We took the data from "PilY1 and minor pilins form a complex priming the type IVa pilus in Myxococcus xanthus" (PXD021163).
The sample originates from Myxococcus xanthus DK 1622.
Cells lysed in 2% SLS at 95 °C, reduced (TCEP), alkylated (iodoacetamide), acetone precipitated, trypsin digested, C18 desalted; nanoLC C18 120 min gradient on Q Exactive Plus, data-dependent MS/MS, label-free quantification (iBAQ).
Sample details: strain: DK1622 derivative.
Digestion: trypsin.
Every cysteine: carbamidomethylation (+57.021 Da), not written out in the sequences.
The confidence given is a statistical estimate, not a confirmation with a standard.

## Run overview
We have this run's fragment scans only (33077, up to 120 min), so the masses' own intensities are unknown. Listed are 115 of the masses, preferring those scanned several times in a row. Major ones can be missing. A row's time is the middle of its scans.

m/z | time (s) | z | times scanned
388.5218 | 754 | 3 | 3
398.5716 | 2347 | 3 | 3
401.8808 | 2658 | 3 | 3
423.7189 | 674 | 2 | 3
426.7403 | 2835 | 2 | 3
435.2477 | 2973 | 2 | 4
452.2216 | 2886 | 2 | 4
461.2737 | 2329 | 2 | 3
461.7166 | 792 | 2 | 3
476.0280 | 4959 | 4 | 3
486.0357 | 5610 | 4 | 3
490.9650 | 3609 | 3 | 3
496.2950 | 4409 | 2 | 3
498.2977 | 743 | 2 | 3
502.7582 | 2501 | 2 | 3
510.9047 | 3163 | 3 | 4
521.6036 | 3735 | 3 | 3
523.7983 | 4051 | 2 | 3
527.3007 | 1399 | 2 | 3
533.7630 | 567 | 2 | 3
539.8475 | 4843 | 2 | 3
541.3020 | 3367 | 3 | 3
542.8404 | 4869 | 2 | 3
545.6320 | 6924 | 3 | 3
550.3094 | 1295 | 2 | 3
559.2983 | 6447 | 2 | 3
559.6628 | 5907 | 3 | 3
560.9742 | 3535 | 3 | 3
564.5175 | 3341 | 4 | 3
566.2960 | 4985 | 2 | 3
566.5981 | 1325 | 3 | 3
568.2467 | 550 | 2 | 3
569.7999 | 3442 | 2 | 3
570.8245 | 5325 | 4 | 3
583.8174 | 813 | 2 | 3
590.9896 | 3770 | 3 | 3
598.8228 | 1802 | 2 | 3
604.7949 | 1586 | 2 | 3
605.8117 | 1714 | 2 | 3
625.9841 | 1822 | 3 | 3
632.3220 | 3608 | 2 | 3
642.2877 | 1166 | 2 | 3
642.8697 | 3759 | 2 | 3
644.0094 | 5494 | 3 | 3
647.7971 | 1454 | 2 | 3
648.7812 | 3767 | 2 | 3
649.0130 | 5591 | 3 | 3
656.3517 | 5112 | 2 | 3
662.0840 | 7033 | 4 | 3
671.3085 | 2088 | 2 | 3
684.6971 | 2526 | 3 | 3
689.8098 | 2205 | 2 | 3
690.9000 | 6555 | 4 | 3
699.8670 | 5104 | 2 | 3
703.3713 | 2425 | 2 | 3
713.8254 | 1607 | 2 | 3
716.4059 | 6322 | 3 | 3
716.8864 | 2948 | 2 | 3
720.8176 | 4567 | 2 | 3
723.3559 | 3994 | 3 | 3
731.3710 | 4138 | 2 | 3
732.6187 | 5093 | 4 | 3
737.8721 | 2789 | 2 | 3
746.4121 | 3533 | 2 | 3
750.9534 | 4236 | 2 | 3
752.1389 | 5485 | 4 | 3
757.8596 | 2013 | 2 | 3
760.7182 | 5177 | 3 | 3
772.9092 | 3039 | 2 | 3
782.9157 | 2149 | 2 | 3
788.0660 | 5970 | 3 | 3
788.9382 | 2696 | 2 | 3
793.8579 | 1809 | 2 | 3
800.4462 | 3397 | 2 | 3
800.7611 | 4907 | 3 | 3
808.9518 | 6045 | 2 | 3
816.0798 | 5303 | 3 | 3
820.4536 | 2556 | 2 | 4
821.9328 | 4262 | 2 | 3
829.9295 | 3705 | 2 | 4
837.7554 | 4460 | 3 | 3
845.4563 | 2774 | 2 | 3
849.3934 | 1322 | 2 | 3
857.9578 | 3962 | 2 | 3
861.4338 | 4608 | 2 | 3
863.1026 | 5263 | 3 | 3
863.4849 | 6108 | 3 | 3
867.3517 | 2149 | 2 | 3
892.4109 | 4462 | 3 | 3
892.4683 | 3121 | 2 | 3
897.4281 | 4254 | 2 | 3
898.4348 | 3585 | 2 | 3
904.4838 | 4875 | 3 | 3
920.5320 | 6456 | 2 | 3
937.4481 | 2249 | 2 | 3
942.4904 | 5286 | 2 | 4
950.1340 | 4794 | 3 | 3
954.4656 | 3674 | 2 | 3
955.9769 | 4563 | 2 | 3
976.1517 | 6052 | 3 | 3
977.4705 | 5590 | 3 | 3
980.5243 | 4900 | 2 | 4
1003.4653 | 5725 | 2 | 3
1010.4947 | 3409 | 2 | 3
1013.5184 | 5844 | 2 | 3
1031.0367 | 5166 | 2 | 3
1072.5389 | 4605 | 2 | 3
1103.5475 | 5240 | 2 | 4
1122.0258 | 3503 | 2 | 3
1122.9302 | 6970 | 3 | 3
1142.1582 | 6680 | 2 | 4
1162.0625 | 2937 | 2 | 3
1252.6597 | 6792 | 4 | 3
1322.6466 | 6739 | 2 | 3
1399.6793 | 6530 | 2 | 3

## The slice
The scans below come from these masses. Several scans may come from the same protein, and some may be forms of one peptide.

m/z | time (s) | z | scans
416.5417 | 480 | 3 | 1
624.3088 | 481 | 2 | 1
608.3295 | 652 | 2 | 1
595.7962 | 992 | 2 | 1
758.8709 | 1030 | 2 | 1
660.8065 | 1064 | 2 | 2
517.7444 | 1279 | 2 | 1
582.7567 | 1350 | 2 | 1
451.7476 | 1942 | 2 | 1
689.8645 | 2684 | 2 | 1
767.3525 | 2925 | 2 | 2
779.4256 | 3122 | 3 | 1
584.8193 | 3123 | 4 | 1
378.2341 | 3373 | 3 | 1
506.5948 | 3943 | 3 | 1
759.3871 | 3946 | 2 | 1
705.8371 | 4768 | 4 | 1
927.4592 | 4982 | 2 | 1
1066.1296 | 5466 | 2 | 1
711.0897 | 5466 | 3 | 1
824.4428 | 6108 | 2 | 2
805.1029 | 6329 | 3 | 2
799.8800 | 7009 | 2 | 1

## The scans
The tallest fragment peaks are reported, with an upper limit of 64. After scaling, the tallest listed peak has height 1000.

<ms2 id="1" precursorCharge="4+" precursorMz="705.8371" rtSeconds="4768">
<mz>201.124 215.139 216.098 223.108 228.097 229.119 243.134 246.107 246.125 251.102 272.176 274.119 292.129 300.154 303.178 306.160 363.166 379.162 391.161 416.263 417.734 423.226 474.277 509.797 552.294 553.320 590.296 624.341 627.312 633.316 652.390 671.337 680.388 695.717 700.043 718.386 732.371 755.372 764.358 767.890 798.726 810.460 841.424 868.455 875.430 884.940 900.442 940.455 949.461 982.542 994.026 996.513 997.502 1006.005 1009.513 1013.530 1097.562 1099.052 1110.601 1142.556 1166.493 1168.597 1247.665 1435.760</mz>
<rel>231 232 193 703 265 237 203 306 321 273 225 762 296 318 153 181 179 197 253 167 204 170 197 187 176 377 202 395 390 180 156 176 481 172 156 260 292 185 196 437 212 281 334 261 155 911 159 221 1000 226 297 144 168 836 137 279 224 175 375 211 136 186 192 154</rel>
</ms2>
Proposed sequence: SASYQSWLESFASEHGATAGTVHLQR (confidence 99%)
Protein: GAF domain-containing protein (MXAN_3134, Q1D7N6)
Matched peaks: TV internal 201.124 | LE-CO internal 215.139 | QS internal 216.098 | SY-CO internal 223.108 | b3-H2O+ 228.097 | LE internal 243.134 | b3+ 246.107 | SW-CO internal 246.125 | SY internal 251.102 | SW internal 274.119 | YQ internal 292.129 | y2+ 303.178 | SYQ internal 379.162 | b4-H2O+ 391.161 | y3+ 416.263 | y4+ 553.320 | y17+++ 590.296 | y18+++ 633.316 | y5+ 652.390 | y14++ 732.371 | y15++ 767.890 | y7+ 810.460 | y16++ 841.424 | y17++ 884.940 | y18-H2O++ 940.455 | y18++ 949.461 | y9+ 982.542 | y19++ 1006.005 | y20++ 1099.052 | y11+ 1110.601 | y21++ 1142.556 | y12+ 1247.665

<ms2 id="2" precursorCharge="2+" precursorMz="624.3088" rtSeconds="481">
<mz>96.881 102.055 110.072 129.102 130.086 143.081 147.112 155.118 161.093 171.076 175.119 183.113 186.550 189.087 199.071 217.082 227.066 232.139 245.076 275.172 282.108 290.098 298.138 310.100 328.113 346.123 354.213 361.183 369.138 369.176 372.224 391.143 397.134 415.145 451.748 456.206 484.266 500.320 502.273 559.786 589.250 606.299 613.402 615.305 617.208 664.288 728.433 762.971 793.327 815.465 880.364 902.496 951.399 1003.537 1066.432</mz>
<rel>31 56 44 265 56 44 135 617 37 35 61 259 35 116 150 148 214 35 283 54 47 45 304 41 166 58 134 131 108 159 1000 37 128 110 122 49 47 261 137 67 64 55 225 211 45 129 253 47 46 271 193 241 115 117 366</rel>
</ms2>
Proposed sequence: EDTSSDIKPGAK (confidence 99%)
Protein: GAF domain-containing protein (MXAN_3134, Q1D7N6)
Matched peaks: a1+ 102.055 | y1-H2O+ 129.102 | y1-NH3+ 130.086 | y1+ 147.112 | TS-CO internal 161.093 | TS-H2O internal 171.076 | TS internal 189.087 | a2+ 217.082 | b2-H2O+ 227.066 | b2+ 245.076 | y3+ 275.172 | SSD internal 290.098 | b3-H2O+ 328.113 | b3+ 346.123 | y4-H2O+ 354.213 | y4+ 372.224 | DTSS internal 391.143 | b4-H2O+ 415.145 | y9++ 451.748 | y5+ 500.320 | y10++ 502.273 | y11++ 559.786 | y6+ 613.402 | p-H2O++ 615.305 | b6-H2O+ 617.208 | y7+ 728.433 | y8+ 815.465 | y9+ 902.496 | y10+ 1003.537

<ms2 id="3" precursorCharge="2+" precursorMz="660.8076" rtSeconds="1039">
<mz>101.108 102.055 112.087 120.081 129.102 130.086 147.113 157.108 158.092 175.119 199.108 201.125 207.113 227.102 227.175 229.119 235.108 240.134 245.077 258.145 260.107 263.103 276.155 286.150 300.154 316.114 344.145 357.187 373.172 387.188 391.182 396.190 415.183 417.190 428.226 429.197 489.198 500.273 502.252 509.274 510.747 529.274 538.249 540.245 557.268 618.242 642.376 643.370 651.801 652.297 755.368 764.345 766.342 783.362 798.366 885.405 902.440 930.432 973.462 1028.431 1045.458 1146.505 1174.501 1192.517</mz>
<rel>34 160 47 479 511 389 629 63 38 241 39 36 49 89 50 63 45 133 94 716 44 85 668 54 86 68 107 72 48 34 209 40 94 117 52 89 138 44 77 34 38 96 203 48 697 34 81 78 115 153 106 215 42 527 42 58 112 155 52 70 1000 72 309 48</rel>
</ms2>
Proposed sequence: RAEAEPEFDEK (confidence 99%)
Protein: Arginine--tRNA ligase (argS, Q1D785)
Matched peaks: immonium K 101.108 | immonium E 102.055 | immonium R-NH3 112.087 | immonium F 120.081 | y1-H2O+ 129.102 | y1-NH3+ 130.086 | y1+ 147.113 | EP-CO internal 199.108 | EP internal 227.102 | FD-CO internal 235.108 | DE internal 245.077 | y2-H2O+ 258.145 | FD internal 263.103 | y2+ 276.155 | b3+ 357.187 | y3-H2O+ 373.172 | y3+ 391.182 | b4+ 428.226 | PEFD internal 489.198 | a5+ 529.274 | y4+ 538.249 | b5-NH3+ 540.245 | b5+ 557.268 | PEFDE internal 618.242 | p-H2O++ 651.801 | p-NH3++ 652.297 | a7+ 755.368 | y6+ 764.345 | b7-NH3+ 766.342 | b7+ 783.362 | a8+ 902.440 | b8+ 930.432 | b9-NH3+ 1028.431 | b9+ 1045.458 | a10+ 1146.505 | b10+ 1174.501

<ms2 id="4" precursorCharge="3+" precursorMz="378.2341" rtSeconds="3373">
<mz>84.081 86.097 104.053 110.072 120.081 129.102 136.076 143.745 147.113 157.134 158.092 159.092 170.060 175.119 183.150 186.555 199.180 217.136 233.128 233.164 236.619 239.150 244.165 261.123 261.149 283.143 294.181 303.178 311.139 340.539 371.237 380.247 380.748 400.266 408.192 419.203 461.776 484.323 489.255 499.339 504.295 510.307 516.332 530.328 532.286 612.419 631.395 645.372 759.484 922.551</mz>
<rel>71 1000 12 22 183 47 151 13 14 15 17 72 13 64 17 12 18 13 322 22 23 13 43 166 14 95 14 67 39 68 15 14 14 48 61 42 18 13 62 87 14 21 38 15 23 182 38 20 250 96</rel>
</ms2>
Proposed sequence: IPYFLVRPK (confidence 99%)
Protein: Peptidase, S9A (Prolyl oligopeptidase) subfamily (MXAN_6811, Q1CXE5)
Matched peaks: immonium K-NH3 84.081 | immonium L/I 86.097 | immonium F 120.081 | y1-H2O+ 129.102 | immonium Y 136.076 | y1+ 147.113 | a2+ 183.150 | PY-CO internal 233.128 | y2+ 244.165 | PY internal 261.123 | YF-CO internal 283.143 | YF internal 311.139 | y8+++ 340.539 | y6++ 380.247 | y3+ 400.266 | PYF internal 408.192 | y7++ 461.776 | y4+ 499.339 | y8++ 510.307 | FLVR internal 516.332 | y5+ 612.419 | y6+ 759.484 | y7+ 922.551

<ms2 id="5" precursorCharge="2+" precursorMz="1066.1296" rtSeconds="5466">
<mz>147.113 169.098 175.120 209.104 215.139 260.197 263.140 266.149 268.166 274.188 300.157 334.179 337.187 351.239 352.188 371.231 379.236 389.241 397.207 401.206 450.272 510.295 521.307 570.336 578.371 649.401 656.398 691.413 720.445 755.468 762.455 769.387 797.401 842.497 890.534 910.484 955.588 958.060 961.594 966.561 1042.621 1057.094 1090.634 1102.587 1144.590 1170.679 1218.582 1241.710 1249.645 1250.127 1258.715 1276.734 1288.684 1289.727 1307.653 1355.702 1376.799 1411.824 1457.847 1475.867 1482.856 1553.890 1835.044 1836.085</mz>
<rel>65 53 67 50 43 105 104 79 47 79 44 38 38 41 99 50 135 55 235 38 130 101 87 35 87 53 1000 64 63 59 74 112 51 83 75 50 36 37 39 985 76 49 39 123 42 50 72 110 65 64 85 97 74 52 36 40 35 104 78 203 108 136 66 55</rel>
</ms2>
Proposed sequence: KAPPAIAAGLAQSLSVPGLEIK (confidence 99%)
Protein: Arginine--tRNA ligase (argS, Q1D785)
Matched peaks: y1+ 147.113 | AP internal 169.098 | y2+ 260.197 | APP internal 266.149 | PGL internal 268.166 | GLE internal 300.157 | APPA internal 337.187 | y3-H2O+ 371.231 | PPAI internal 379.236 | y3+ 389.241 | PGLE internal 397.207 | PPAIA internal 450.272 | PGLEI internal 510.295 | PPAIAA internal 521.307 | b6+ 578.371 | b7+ 649.401 | y6+ 656.398 | b8+ 720.445 | y7+ 755.468 | y8+ 842.497 | b10+ 890.534 | y9+ 955.588 | y20-NH3++ 958.060 | b11+ 961.594 | y20++ 966.561 | y10+ 1042.621 | y11+ 1170.679 | y12+ 1241.710 | b15+ 1376.799 | y14+ 1411.824 | b16-H2O+ 1457.847 | b16+ 1475.867 | y15+ 1482.856 | y16+ 1553.890 | y19+ 1835.044

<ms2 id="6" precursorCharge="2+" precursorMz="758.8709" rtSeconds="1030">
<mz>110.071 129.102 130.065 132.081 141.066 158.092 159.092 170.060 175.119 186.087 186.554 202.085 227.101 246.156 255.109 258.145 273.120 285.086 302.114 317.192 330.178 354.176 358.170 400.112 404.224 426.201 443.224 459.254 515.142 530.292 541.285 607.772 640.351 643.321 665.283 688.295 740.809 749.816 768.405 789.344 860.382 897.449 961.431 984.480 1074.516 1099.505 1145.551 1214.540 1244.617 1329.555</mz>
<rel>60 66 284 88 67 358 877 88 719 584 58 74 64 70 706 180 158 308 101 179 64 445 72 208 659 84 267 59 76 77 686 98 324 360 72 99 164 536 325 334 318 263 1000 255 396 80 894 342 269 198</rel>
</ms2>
Proposed sequence: NASVAITATSSSHDR (confidence 99%)
Protein: Peptidase, S9A (Prolyl oligopeptidase) subfamily (MXAN_6811, Q1CXE5)
Matched peaks: immonium H 110.071 | a2+ 158.092 | y1+ 175.119 | b2+ 186.087 | b3-H2O+ 255.109 | ASV internal 258.145 | b3+ 273.120 | b4-H2O+ 354.176 | b5-NH3+ 426.201 | b5+ 443.224 | y6+ 688.295 | y7+ 789.344 | y8+ 860.382 | y9+ 961.431 | y10+ 1074.516 | y11+ 1145.551 | y12+ 1244.617

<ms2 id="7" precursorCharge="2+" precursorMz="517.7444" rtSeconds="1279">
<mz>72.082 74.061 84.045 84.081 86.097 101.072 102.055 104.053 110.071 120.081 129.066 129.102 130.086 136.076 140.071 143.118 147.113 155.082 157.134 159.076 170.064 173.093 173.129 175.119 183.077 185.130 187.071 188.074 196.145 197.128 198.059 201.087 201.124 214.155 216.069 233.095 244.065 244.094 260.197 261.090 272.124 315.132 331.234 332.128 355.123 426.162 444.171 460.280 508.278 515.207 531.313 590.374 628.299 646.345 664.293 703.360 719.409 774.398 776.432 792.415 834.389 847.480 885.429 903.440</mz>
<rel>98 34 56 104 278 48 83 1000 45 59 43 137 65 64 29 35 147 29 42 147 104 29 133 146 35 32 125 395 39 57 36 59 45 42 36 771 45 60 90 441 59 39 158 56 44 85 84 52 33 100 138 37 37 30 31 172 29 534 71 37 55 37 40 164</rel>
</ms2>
Proposed sequence: MEAGDAEALK (confidence 99%)
Protein: Arginine--tRNA ligase (argS, Q1D785)
Matched peaks: immonium E-H2O 84.045 | immonium K-NH3 84.081 | immonium L/I 86.097 | AG-CO internal 101.072 | immonium E 102.055 | immonium M 104.053 | AG internal 129.066 | y1-H2O+ 129.102 | y1-NH3+ 130.086 | y1+ 147.113 | AL-CO internal 157.134 | DA-CO internal 159.076 | EA-CO internal 173.093 | EA-H2O internal 183.077 | AL internal 185.130 | DA internal 187.071 | EA internal 201.087 | a2+ 233.095 | AGD internal 244.094 | y2+ 260.197 | b2+ 261.090 | AEA internal 272.124 | AGDA internal 315.132 | y3+ 331.234 | b3+ 332.128 | y4+ 460.280 | y5+ 531.313 | y6+ 646.345 | y7+ 703.360 | y8+ 774.398 | y9-H2O+ 885.429 | y9+ 903.440

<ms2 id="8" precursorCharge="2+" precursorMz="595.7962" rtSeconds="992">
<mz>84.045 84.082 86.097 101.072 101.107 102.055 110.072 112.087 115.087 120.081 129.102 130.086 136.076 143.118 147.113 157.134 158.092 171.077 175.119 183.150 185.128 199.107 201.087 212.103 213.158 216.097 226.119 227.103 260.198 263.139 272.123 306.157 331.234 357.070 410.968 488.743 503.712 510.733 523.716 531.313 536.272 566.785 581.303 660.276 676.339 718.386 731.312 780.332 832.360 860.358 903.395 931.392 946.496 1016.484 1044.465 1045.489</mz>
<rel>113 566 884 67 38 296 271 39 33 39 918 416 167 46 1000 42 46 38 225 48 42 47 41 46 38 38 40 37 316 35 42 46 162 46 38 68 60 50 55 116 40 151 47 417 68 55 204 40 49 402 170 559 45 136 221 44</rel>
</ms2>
Relative to scan 7, the neutral mass is about 156.10 Da heavier. Recurring here: that scan's y1+, y2+, y3+ and y5+.
Proposed sequence: RMEAGDAEALK (confidence 99%)
Protein: Arginine--tRNA ligase (argS, Q1D785)
Matched peaks: immonium E-H2O 84.045 | immonium K-NH3 84.082 | immonium L/I 86.097 | immonium K 101.107 | immonium E 102.055 | immonium R-NH3 112.087 | y1-H2O+ 129.102 | y1-NH3+ 130.086 | y1+ 147.113 | AL-CO internal 157.134 | AL internal 185.128 | EA internal 201.087 | y2+ 260.198 | AEA internal 272.123 | y3+ 331.234 | y5+ 531.313 | b6+ 660.276 | b7+ 731.312 | a8+ 832.360 | b8+ 860.358 | a9+ 903.395 | b9+ 931.392

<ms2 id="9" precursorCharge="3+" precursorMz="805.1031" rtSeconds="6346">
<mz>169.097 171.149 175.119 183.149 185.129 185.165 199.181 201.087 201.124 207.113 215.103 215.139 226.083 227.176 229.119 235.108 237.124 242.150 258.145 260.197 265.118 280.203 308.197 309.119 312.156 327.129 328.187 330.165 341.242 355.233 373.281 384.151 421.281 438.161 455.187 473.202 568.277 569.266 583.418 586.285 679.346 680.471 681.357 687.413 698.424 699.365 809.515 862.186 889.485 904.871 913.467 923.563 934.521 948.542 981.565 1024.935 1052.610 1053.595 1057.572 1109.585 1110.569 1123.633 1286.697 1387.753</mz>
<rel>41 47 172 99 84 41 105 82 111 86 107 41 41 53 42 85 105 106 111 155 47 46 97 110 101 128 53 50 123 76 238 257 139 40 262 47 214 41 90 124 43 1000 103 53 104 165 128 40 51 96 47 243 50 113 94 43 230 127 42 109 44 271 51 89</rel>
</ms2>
Proposed sequence: ESQGALIVDLTYAENEPPILLK (confidence 99%)
Protein: Arginine--tRNA ligase (argS, Q1D785)
Matched peaks: AL internal 185.129 | LI-CO internal 199.181 | AE internal 201.087 | DL-CO internal 201.124 | YA-CO internal 207.113 | VD internal 215.103 | LT internal 215.139 | LI internal 227.176 | DL internal 229.119 | YA internal 235.108 | TY-CO internal 237.124 | GAL internal 242.150 | y2+ 260.197 | TY internal 265.118 | PPI internal 308.197 | DLT-H2O internal 312.156 | b3-H2O+ 327.129 | IVD internal 328.187 | DLT internal 330.165 | GALI internal 355.233 | y3+ 373.281 | b4-H2O+ 384.151 | PPIL internal 421.281 | b5-H2O+ 455.187 | b5+ 473.202 | b6-H2O+ 568.277 | b6-NH3+ 569.266 | y5+ 583.418 | b6+ 586.285 | y6+ 680.471 | b7-H2O+ 681.357 | b7+ 699.365 | y7+ 809.515 | b9+ 913.467 | y8+ 923.563 | y9+ 1052.610 | b11-H2O+ 1109.585 | b11-NH3+ 1110.569 | y10+ 1123.633 | y11+ 1286.697 | y12+ 1387.753

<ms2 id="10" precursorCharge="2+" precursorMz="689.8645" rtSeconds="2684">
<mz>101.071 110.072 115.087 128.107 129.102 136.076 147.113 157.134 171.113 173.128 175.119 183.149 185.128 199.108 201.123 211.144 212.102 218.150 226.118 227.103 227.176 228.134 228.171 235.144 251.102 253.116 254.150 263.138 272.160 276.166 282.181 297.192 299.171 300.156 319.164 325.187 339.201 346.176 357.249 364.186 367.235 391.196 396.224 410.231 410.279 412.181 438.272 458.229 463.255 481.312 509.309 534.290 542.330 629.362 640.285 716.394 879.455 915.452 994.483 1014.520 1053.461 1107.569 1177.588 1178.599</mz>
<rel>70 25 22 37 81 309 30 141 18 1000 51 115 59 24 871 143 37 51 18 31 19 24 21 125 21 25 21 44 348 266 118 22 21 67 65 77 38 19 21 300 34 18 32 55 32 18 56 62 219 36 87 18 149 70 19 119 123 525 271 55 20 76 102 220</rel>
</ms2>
Proposed sequence: TVAIDYSSPNIAK (confidence 99%)
Protein: Arginine--tRNA ligase (argS, Q1D785)
Matched peaks: y1-H2O+ 129.102 | immonium Y 136.076 | y1+ 147.113 | AI-CO internal 157.134 | VA internal 171.113 | a2+ 173.128 | AI internal 185.128 | b2+ 201.123 | PN internal 212.102 | y2+ 218.150 | NI internal 228.134 | YS internal 251.102 | b3-H2O+ 254.150 | b3+ 272.160 | NIA internal 299.171 | AID internal 300.156 | PNI internal 325.187 | b4-H2O+ 367.235 | PNIA internal 396.224 | y5+ 542.330 | y6+ 629.362 | y7+ 716.394 | y8+ 879.455 | y9+ 994.483 | y10+ 1107.569 | y11+ 1178.599

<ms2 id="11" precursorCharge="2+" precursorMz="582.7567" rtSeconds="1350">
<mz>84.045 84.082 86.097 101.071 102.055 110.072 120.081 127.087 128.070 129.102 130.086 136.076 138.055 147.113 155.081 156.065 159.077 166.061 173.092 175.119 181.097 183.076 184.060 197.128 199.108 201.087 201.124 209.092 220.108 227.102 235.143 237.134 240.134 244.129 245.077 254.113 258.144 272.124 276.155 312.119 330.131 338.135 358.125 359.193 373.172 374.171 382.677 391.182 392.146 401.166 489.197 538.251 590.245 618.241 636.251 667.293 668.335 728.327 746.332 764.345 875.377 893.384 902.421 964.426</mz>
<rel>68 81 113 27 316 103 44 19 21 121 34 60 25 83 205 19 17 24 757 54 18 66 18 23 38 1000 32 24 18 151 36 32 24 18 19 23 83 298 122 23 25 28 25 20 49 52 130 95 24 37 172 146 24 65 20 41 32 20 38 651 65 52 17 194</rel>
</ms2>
Compared with scan 3, this peptide measures about 156.10 Da lighter. Shared peaks include scan 3's y1+, y2+, y3+, y4+ and y6+. Moved by the same mass: that scan's b3+ to 201.087 (b2+ here), b4+ to 272.124 (b3+ here), b5+ to 401.166 (b4+ here).
Proposed sequence: AEAEPEFDEK (confidence 99%)
Protein: Arginine--tRNA ligase (argS, Q1D785)
Matched peaks: immonium E-H2O 84.045 | immonium K-NH3 84.082 | immonium E 102.055 | immonium F 120.081 | y1-H2O+ 129.102 | y1-NH3+ 130.086 | y1+ 147.113 | a2+ 173.092 | b2-H2O+ 183.076 | EP-CO internal 199.108 | b2+ 201.087 | EP-H2O internal 209.092 | EP internal 227.102 | a3+ 244.129 | DE internal 245.077 | b3-H2O+ 254.113 | y2-H2O+ 258.144 | b3+ 272.124 | y2+ 276.155 | EAE-H2O internal 312.119 | EAE internal 330.131 | y3-H2O+ 373.172 | PEF internal 374.171 | y6++ 382.677 | y3+ 391.182 | EFD internal 392.146 | b4+ 401.166 | PEFD internal 489.197 | y4+ 538.251 | PEFDE internal 618.241 | y5+ 667.293 | y6-H2O+ 746.332 | y6+ 764.345 | y7-H2O+ 875.377 | y7+ 893.384 | y8+ 964.426

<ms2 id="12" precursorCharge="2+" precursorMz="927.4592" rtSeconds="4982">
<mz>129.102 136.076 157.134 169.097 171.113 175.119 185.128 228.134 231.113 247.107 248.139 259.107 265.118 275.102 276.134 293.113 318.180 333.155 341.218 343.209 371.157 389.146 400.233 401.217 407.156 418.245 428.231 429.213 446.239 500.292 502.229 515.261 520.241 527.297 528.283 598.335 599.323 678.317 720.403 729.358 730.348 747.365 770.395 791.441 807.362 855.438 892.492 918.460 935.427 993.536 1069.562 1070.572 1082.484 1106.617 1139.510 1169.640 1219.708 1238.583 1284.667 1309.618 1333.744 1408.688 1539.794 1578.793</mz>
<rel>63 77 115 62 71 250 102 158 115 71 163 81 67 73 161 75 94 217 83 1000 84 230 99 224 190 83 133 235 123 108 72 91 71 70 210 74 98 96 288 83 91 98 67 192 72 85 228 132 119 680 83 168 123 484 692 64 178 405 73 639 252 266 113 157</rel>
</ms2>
Proposed sequence: QFGLVAVGFQEYGDPAR (confidence 99%)
Protein: Arginine--tRNA ligase (argS, Q1D785)
Matched peaks: immonium Y 136.076 | PA internal 169.097 | GL internal 171.113 | y1+ 175.119 | AVG internal 228.134 | a2+ 248.139 | b2-NH3+ 259.107 | b2+ 276.134 | FGL internal 318.180 | b3+ 333.155 | GLVA internal 341.218 | y3+ 343.209 | a4+ 418.245 | b4-H2O+ 428.231 | b4-NH3+ 429.213 | b4+ 446.239 | y5+ 515.261 | b5-H2O+ 527.297 | b5-NH3+ 528.283 | b6-H2O+ 598.335 | b6-NH3+ 599.323 | y6+ 678.317 | y7+ 807.362 | p-H2O++ 918.460 | y8+ 935.427 | y9+ 1082.484 | y10+ 1139.510 | y11+ 1238.583 | y12+ 1309.618 | y13+ 1408.688 | y15+ 1578.793
Probably mixed in: EYNLNLITTAPSVVYR, 2+, precursor 926.99. Ions: b2+ 293.113 | b3+ 407.156 | b4+ 520.241 | y6+ 720.403 | b6+ 747.365 | y7+ 791.441 | y8+ 892.492 | y9+ 993.536 | y10+ 1106.617 | y11+ 1219.708 | y12+ 1333.744

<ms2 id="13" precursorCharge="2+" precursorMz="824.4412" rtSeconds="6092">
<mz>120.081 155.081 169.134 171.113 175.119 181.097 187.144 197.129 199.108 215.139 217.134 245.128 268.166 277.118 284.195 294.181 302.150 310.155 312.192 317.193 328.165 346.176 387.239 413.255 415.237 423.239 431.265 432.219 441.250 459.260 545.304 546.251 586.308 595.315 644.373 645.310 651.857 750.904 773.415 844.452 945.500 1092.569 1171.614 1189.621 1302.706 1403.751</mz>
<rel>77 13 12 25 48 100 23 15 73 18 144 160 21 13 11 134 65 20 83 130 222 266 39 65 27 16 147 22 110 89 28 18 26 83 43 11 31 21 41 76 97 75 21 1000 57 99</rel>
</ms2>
Proposed sequence: FPTLPFTAEVIDAAR (confidence 99%)
Protein: Arginine--tRNA ligase (argS, Q1D785)
Matched peaks: immonium F 120.081 | PT-CO internal 171.113 | y1+ 175.119 | PT-H2O internal 181.097 | TL-CO internal 187.144 | TL-H2O internal 197.129 | PT internal 199.108 | TL internal 215.139 | a2+ 217.134 | b2+ 245.128 | PTL-H2O internal 294.181 | PTL internal 312.192 | y3+ 317.193 | b3-H2O+ 328.165 | b3+ 346.176 | a4+ 431.265 | y4+ 432.219 | b4-H2O+ 441.250 | b4+ 459.260 | y5+ 545.304 | y11-H2O++ 586.308 | y11++ 595.315 | y6+ 644.373 | y12++ 651.857 | y14++ 750.904 | y7+ 773.415 | y8+ 844.452 | y9+ 945.500 | y10+ 1092.569 | y11-H2O+ 1171.614 | y11+ 1189.621 | y12+ 1302.706 | y13+ 1403.751

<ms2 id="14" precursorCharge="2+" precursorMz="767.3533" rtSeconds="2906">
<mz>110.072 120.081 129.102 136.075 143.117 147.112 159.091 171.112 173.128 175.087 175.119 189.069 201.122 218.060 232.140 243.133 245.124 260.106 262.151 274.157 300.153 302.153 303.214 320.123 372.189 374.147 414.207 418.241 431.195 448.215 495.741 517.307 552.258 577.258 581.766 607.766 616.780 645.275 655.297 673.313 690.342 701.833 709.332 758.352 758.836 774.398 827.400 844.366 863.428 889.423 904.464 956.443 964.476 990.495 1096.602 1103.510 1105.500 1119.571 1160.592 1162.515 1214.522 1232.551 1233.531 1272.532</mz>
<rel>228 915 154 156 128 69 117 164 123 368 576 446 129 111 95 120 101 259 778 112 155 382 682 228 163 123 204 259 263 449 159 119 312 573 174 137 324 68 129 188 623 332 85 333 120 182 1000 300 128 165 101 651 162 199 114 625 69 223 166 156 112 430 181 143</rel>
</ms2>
Proposed sequence: MGIEFEHIEGESR (confidence 99%)
Protein: Arginine--tRNA ligase (argS, Q1D785)
Matched peaks: immonium H 110.072 | immonium F 120.081 | GI-CO internal 143.117 | GI internal 171.112 | y1+ 175.119 | b2+ 189.069 | IE internal 243.133 | y2-NH3+ 245.124 | y2+ 262.151 | a3+ 274.157 | GIE internal 300.153 | b3+ 302.153 | y7++ 414.207 | b4+ 431.195 | y4+ 448.215 | y9++ 552.258 | y5+ 577.258 | y10++ 616.780 | y6+ 690.342 | y12++ 701.833 | p-H2O++ 758.352 | p-NH3++ 758.836 | y7+ 827.400 | b7+ 844.366 | y8+ 956.443 | y9+ 1103.510 | y10+ 1232.551

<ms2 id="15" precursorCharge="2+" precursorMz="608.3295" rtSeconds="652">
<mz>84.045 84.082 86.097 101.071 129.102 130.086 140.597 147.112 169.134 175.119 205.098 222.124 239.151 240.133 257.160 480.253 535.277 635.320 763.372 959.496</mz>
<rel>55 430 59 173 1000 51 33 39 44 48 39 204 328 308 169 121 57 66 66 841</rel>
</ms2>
Proposed sequence: KQPVQTCNLK (confidence 90%)
Protein: GAF domain-containing protein (MXAN_3134, Q1D7N6)
Matched peaks: immonium Q-NH3 84.045 | immonium K-NH3 84.082 | immonium L/I 86.097 | immonium Q 101.071 | y1-H2O+ 129.102 | y1-NH3+ 130.086 | y1+ 147.112 | b2-H2O+ 239.151 | b2-NH3+ 240.133 | b2+ 257.160 | y8++ 480.253 | b9++ 535.277 | y5+ 635.320 | y6+ 763.372 | y8+ 959.496

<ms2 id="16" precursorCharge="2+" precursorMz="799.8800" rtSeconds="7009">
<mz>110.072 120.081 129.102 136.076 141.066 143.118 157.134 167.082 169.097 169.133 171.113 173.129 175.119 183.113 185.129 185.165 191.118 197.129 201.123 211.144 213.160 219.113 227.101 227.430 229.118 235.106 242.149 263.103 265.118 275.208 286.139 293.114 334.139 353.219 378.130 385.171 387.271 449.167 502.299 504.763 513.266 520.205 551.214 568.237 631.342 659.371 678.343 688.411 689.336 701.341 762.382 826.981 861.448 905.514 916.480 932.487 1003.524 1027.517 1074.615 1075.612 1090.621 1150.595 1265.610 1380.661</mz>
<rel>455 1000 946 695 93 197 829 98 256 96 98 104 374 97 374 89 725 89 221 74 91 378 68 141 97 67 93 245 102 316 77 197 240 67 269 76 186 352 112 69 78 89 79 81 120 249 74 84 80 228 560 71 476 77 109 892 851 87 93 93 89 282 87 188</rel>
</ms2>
Proposed sequence: AFDDFAAVMEDLVR (confidence 99%)
Protein: Peptidase, S9A (Prolyl oligopeptidase) subfamily (MXAN_6811, Q1CXE5)
Matched peaks: immonium F 120.081 | AV-CO internal 143.118 | AV internal 171.113 | y1+ 175.119 | LV-CO internal 185.165 | a2+ 191.118 | DL-CO internal 201.123 | LV internal 213.160 | b2+ 219.113 | DL internal 229.118 | FD-CO internal 235.106 | AAV internal 242.149 | FD internal 263.103 | b3+ 334.139 | FDD internal 378.130 | y3+ 387.271 | b4+ 449.167 | y4+ 502.299 | y5+ 631.342 | y6+ 762.382 | y7+ 861.448 | y8+ 932.487 | y9+ 1003.524 | y10+ 1150.595 | y11+ 1265.610

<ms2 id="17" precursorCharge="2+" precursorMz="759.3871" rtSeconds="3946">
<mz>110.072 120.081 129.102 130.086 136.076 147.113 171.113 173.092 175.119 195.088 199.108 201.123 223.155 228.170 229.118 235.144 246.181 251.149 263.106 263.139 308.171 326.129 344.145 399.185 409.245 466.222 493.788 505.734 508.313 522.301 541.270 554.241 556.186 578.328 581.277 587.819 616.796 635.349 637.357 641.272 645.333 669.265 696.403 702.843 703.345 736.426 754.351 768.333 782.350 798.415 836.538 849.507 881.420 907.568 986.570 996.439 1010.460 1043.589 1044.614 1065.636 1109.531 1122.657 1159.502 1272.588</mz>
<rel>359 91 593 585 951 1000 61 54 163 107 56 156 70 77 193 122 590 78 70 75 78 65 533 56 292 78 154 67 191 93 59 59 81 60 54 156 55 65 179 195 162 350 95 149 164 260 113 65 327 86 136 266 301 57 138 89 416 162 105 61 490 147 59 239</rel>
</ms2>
Proposed sequence: IDDMGHLVEVYVK (confidence 99%)
Protein: Arginine--tRNA ligase (argS, Q1D785)
Matched peaks: immonium H 110.072 | y1-H2O+ 129.102 | y1-NH3+ 130.086 | immonium Y 136.076 | y1+ 147.113 | GH internal 195.088 | a2+ 201.123 | HL-CO internal 223.155 | y2-H2O+ 228.170 | b2+ 229.118 | VY-CO internal 235.144 | y2+ 246.181 | HL internal 251.149 | VY internal 263.139 | GHL internal 308.171 | MGH internal 326.129 | b3+ 344.145 | y3+ 409.245 | y8++ 493.788 | b9++ 505.734 | y4+ 508.313 | y9++ 522.301 | y10++ 587.819 | y5+ 637.357 | a6+ 641.272 | y11++ 645.333 | b6+ 669.265 | y12++ 702.843 | y12++ M+1 703.345 | y6+ 736.426 | a7+ 754.351 | b7+ 782.350 | y7+ 849.507 | b8+ 881.420 | y8+ 986.570 | b9+ 1010.460 | y9+ 1043.589 | b10+ 1109.531 | b11+ 1272.588

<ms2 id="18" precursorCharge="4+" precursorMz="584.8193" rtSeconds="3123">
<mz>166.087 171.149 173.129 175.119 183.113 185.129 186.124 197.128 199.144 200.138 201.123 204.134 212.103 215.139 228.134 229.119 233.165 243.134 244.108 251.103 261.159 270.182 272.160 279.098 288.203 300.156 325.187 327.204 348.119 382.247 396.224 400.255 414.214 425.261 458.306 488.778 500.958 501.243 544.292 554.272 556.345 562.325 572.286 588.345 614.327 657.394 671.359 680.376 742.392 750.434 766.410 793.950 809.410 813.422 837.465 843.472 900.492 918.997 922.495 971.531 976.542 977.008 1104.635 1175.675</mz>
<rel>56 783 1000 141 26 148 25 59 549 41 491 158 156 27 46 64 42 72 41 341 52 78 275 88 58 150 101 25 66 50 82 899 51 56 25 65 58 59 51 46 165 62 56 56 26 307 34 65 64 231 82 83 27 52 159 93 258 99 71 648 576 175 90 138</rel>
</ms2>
Relative to scan 10, the neutral mass is about 957.53 Da heavier. Recurring here: that scan's b2+ and b3+. Moved by the same mass: that scan's y1+ to 1104.635 (y9+ here), y2+ to 1175.675 (y10+ here).
Proposed sequence: TVAIDYSSPNIAKPIGFHHIR (confidence 99%)
Protein: Arginine--tRNA ligase (argS, Q1D785)
Matched peaks: a2+ 173.129 | y1+ 175.119 | b2-H2O+ 183.113 | b2+ 201.123 | b3+ 272.160 | y2+ 288.203 | AID internal 300.156 | PNI internal 325.187 | PNIA internal 396.224 | y3+ 425.261 | y8++ 488.778 | y4+ 562.325 | y10++ 588.345 | y13++ 750.434 | y6+ 766.410 | y14++ 793.950 | y15++ 837.465 | y16++ 918.997 | y8+ 976.542 | y9+ 1104.635 | y10+ 1175.675
Probably mixed in: VVAGWTGVPVGK, 2+, precursor 585.34. Ions: b2+ 199.144 | y2+ 204.134 | b3+ 270.182 | b4+ 327.204 | y4+ 400.255 | y6+ 556.345 | b6+ 614.327 | y7+ 657.394 | y8+ 843.472 | y9+ 900.492 | y10+ 971.531

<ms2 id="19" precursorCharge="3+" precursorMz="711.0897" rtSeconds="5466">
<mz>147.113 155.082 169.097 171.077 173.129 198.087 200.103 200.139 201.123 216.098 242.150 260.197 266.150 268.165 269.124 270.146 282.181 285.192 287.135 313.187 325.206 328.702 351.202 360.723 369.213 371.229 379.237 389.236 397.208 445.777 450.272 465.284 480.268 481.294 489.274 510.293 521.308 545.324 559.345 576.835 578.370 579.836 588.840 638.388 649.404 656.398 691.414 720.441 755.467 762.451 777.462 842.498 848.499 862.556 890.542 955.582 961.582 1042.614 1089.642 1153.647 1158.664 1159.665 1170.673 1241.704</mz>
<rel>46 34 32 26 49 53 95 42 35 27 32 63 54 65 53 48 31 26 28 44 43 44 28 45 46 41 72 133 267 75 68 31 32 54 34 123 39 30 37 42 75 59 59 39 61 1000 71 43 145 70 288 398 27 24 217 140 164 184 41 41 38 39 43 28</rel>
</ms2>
The same neutral mass as scan 5, at another charge and at about the same time. The peaks in common include scan 5's y3+, y6+, y7+, y8+, y9+, y10+, y11+ and y12+.
Proposed sequence: KAPPAIAAGLAQSLSVPGLEIK (confidence 99%)
Protein: Arginine--tRNA ligase (argS, Q1D785)
Matched peaks: y1+ 147.113 | PG internal 155.082 | AP internal 169.097 | SL-CO internal 173.129 | QS-H2O internal 198.087 | AQ internal 200.103 | b2+ 200.139 | SL internal 201.123 | QS internal 216.098 | AGL internal 242.150 | y2+ 260.197 | APP internal 266.150 | PGL internal 268.165 | AQS-H2O internal 269.124 | PAI internal 282.181 | AQS internal 287.135 | LAQ internal 313.187 | b7++ 325.206 | y6++ 328.702 | b8++ 360.723 | y3-H2O+ 371.229 | PPAI internal 379.237 | y3+ 389.236 | PGLE internal 397.208 | b10++ 445.777 | PPAIA internal 450.272 | b5+ 465.284 | b11++ 481.294 | PGLEI internal 510.293 | PPAIAA internal 521.308 | b12++ 545.324 | y5+ 559.345 | y11-H2O++ 576.835 | b6+ 578.370 | b13-H2O++ 579.836 | b13++ 588.840 | y6-H2O+ 638.388 | b7+ 649.404 | y6+ 656.398 | b8+ 720.441 | y7+ 755.467 | b9+ 777.462 | y8+ 842.498 | a10+ 862.556 | b10+ 890.542 | y9+ 955.582 | b11+ 961.582 | y10+ 1042.614 | b12+ 1089.642 | y11-NH3+ 1153.647 | b13-H2O+ 1158.664 | b13-H2O+ M+1 1159.665 | y11+ 1170.673 | y12+ 1241.704

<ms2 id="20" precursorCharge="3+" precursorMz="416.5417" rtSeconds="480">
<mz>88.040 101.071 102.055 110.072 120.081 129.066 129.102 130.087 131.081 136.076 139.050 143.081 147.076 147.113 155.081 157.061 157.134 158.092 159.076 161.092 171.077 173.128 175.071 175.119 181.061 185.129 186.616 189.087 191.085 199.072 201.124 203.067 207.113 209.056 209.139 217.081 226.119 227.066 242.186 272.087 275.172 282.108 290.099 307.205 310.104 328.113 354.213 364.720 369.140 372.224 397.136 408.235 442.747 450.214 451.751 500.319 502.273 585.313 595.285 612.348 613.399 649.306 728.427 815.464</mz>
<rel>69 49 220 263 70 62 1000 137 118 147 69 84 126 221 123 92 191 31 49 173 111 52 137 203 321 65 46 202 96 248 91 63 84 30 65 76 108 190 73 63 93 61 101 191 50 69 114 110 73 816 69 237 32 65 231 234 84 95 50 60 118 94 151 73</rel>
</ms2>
The same neutral mass as scan 2, in a different charge state and at about the same time. Recurring here: scan 2's y3+, y4+, y5+, y6+, y7+, y8+, y9++ and y10++.
Proposed sequence: EDTSSDIKPGAK (confidence 99%)
Protein: GAF domain-containing protein (MXAN_3134, Q1D7N6)
Matched peaks: immonium D 88.040 | a1+ 102.055 | y1-H2O+ 129.102 | y1-NH3+ 130.087 | y1+ 147.113 | y4++ 186.616 | y2-NH3+ 201.124 | a2+ 217.081 | PGA internal 226.119 | b2-H2O+ 227.066 | SSD-H2O internal 272.087 | y3+ 275.172 | SSD internal 290.099 | y6++ 307.205 | b3-H2O+ 328.113 | y4-H2O+ 354.213 | y7++ 364.720 | y4+ 372.224 | y8++ 408.235 | y9-H2O++ 442.747 | y9++ 451.751 | y5+ 500.319 | y10++ 502.273 | y6+ 613.399 | y7+ 728.427 | y8+ 815.464

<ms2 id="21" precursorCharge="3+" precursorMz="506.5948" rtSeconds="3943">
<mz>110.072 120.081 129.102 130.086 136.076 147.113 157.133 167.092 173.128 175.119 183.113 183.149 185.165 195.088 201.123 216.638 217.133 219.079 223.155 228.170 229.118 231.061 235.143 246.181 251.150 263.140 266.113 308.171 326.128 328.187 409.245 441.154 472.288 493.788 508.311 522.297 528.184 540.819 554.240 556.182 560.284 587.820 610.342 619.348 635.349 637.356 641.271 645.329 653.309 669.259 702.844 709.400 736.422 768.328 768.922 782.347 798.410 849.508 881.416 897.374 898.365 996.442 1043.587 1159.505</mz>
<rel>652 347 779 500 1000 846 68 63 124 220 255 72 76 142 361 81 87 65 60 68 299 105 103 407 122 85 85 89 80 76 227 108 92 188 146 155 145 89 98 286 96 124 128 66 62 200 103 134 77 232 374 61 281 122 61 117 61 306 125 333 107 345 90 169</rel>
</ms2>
Same neutral mass as scan 17, at another charge and at about the same time. Shared peaks include scan 17's y6+, y7+, y8++, y9+, y9++, y10++, y11++ and y12++.
Proposed sequence: IDDMGHLVEVYVK (confidence 99%)
Protein: Arginine--tRNA ligase (argS, Q1D785)
Matched peaks: immonium H 110.072 | y1-H2O+ 129.102 | y1-NH3+ 130.086 | immonium Y 136.076 | y1+ 147.113 | GH-CO internal 167.092 | GH internal 195.088 | a2+ 201.123 | HL-CO internal 223.155 | y2-H2O+ 228.170 | b2+ 229.118 | DD internal 231.061 | VY-CO internal 235.143 | y2+ 246.181 | HL internal 251.150 | VY internal 263.140 | GHL internal 308.171 | b6-H2O++ 326.128 | VEV internal 328.187 | y3+ 409.245 | DMGH internal 441.154 | y8++ 493.788 | y4+ 508.311 | y9++ 522.297 | y10++ 587.820 | y5-H2O+ 619.348 | y5+ 637.356 | a6+ 641.271 | y11++ 645.329 | b6+ 669.259 | y12++ 702.844 | y6+ 736.422 | b7+ 782.347 | y7+ 849.508 | b8+ 881.416 | y9+ 1043.587

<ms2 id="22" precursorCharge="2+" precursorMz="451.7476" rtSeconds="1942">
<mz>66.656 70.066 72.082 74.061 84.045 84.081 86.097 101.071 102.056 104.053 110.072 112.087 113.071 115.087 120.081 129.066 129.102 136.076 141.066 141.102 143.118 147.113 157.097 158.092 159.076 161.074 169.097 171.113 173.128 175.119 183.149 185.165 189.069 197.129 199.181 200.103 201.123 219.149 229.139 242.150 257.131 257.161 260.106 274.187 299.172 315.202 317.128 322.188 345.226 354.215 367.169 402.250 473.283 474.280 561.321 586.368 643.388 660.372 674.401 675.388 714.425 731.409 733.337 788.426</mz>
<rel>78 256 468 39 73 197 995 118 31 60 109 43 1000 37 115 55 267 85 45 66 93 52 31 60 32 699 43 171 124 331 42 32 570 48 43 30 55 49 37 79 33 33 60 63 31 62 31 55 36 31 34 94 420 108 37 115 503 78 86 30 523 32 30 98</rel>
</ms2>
Proposed sequence: GMAGLAQVR (confidence 99%)
Protein: GAF domain-containing protein (MXAN_3134, Q1D7N6)
Matched peaks: immonium V 72.082 | immonium Q-NH3 84.045 | immonium L/I 86.097 | immonium Q 101.071 | immonium M 104.053 | immonium R-NH3 112.087 | AG internal 129.066 | GL-CO internal 143.118 | y1-NH3+ 158.092 | a2+ 161.074 | GL internal 171.113 | y1+ 175.119 | b2+ 189.069 | AQ internal 200.103 | AGL internal 242.150 | y2-NH3+ 257.161 | b3+ 260.106 | y2+ 274.187 | AQV internal 299.172 | b4+ 317.128 | y3+ 402.250 | y4+ 473.283 | y5+ 586.368 | y6+ 643.388 | y7+ 714.425

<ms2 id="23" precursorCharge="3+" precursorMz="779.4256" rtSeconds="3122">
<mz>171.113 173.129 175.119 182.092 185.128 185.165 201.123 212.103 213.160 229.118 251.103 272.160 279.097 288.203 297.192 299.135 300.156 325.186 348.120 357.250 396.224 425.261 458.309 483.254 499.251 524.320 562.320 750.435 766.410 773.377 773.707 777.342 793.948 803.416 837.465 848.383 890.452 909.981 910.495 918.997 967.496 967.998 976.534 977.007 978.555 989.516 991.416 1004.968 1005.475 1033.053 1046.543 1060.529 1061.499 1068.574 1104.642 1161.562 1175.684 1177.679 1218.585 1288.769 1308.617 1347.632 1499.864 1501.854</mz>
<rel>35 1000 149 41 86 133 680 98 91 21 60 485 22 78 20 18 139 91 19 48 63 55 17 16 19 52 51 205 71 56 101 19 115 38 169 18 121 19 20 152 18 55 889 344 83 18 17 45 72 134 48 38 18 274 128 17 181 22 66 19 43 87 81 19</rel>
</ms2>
The same neutral mass as scan 18, in a different charge state and at about the same time. The peaks in common include scan 18's y4+, y6+, y9+, y10+, y13++, y14++, y15++ and y16++.
Proposed sequence: TVAIDYSSPNIAKPIGFHHIR (confidence 99%)
Protein: Arginine--tRNA ligase (argS, Q1D785)
Matched peaks: VA internal 171.113 | a2+ 173.129 | y1+ 175.119 | AI internal 185.128 | b2+ 201.123 | PN internal 212.103 | ID internal 229.118 | YS internal 251.103 | b3+ 272.160 | DY internal 279.097 | y2+ 288.203 | AKP internal 297.192 | SPN internal 299.135 | AID internal 300.156 | PNI internal 325.186 | PNIA internal 396.224 | y3+ 425.261 | PNIAK internal 524.320 | y4+ 562.320 | y13++ 750.435 | y6+ 766.410 | y14++ 793.948 | y15++ 837.465 | y16++ 918.997 | y17-H2O++ 967.496 | y17-NH3++ 967.998 | y18++ 1033.053 | y19++ 1068.574 | y9+ 1104.642 | y10+ 1175.684 | y11+ 1288.769 | y13+ 1499.864

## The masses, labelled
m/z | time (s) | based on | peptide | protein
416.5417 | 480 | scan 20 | EDTSSDIKPGAK | GAF domain-containing protein (Q1D7N6)
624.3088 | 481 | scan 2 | EDTSSDIKPGAK | GAF domain-containing protein (Q1D7N6)
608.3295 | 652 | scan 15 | KQPVQTCNLK | GAF domain-containing protein (Q1D7N6)
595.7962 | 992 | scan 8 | RMEAGDAEALK | argS
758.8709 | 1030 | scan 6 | NASVAITATSSSHDR | Peptidase, S9A (Prolyl oligopeptidase) subfamily (Q1CXE5)
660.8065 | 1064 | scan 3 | RAEAEPEFDEK | argS
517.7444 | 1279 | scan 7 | MEAGDAEALK | argS
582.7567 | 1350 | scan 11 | AEAEPEFDEK | argS
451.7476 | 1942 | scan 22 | GMAGLAQVR | GAF domain-containing protein (Q1D7N6)
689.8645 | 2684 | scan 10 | TVAIDYSSPNIAK | argS
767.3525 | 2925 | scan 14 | MGIEFEHIEGESR | argS
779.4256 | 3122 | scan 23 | TVAIDYSSPNIAKPIGFHHIR | argS
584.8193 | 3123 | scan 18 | TVAIDYSSPNIAKPIGFHHIR | argS
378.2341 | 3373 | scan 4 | IPYFLVRPK | Peptidase, S9A (Prolyl oligopeptidase) subfamily (Q1CXE5)
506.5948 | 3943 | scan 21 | IDDMGHLVEVYVK | argS
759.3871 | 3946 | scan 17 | IDDMGHLVEVYVK | argS
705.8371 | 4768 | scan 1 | SASYQSWLESFASEHGATAGTVHLQR | GAF domain-containing protein (Q1D7N6)
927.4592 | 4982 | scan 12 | QFGLVAVGFQEYGDPAR | argS
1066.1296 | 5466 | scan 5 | KAPPAIAAGLAQSLSVPGLEIK | argS
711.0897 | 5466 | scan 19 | KAPPAIAAGLAQSLSVPGLEIK | argS
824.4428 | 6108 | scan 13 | FPTLPFTAEVIDAAR | argS
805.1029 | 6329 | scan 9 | ESQGALIVDLTYAENEPPILLK | argS
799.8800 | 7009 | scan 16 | AFDDFAAVMEDLVR | Peptidase, S9A (Prolyl oligopeptidase) subfamily (Q1CXE5)

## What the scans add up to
- Scans 1, 2, 15, 20 and 22: 4 peptides of GAF domain-containing protein (MXAN_3134, Q1D7N6). These scans cover residues 8-33 and 61-91 of its 144 residues.
- Scans 3, 5, 7, 8, 9, 10, 11, 12, 13, 14, 17, 18, 19, 21 and 23: 12 peptides of Arginine--tRNA ligase (argS, Q1D785). These scans cover residues 55-76, 86-100, 117-137, 168-197, 201-211, 218-228, 248-260 and 280-301 of its 573 residues.
- Scans 4, 6 and 16: 3 peptides of Peptidase, S9A (Prolyl oligopeptidase) subfamily (MXAN_6811, Q1CXE5). These scans cover residues 382-396, 450-458 and 526-539 of its 695 residues.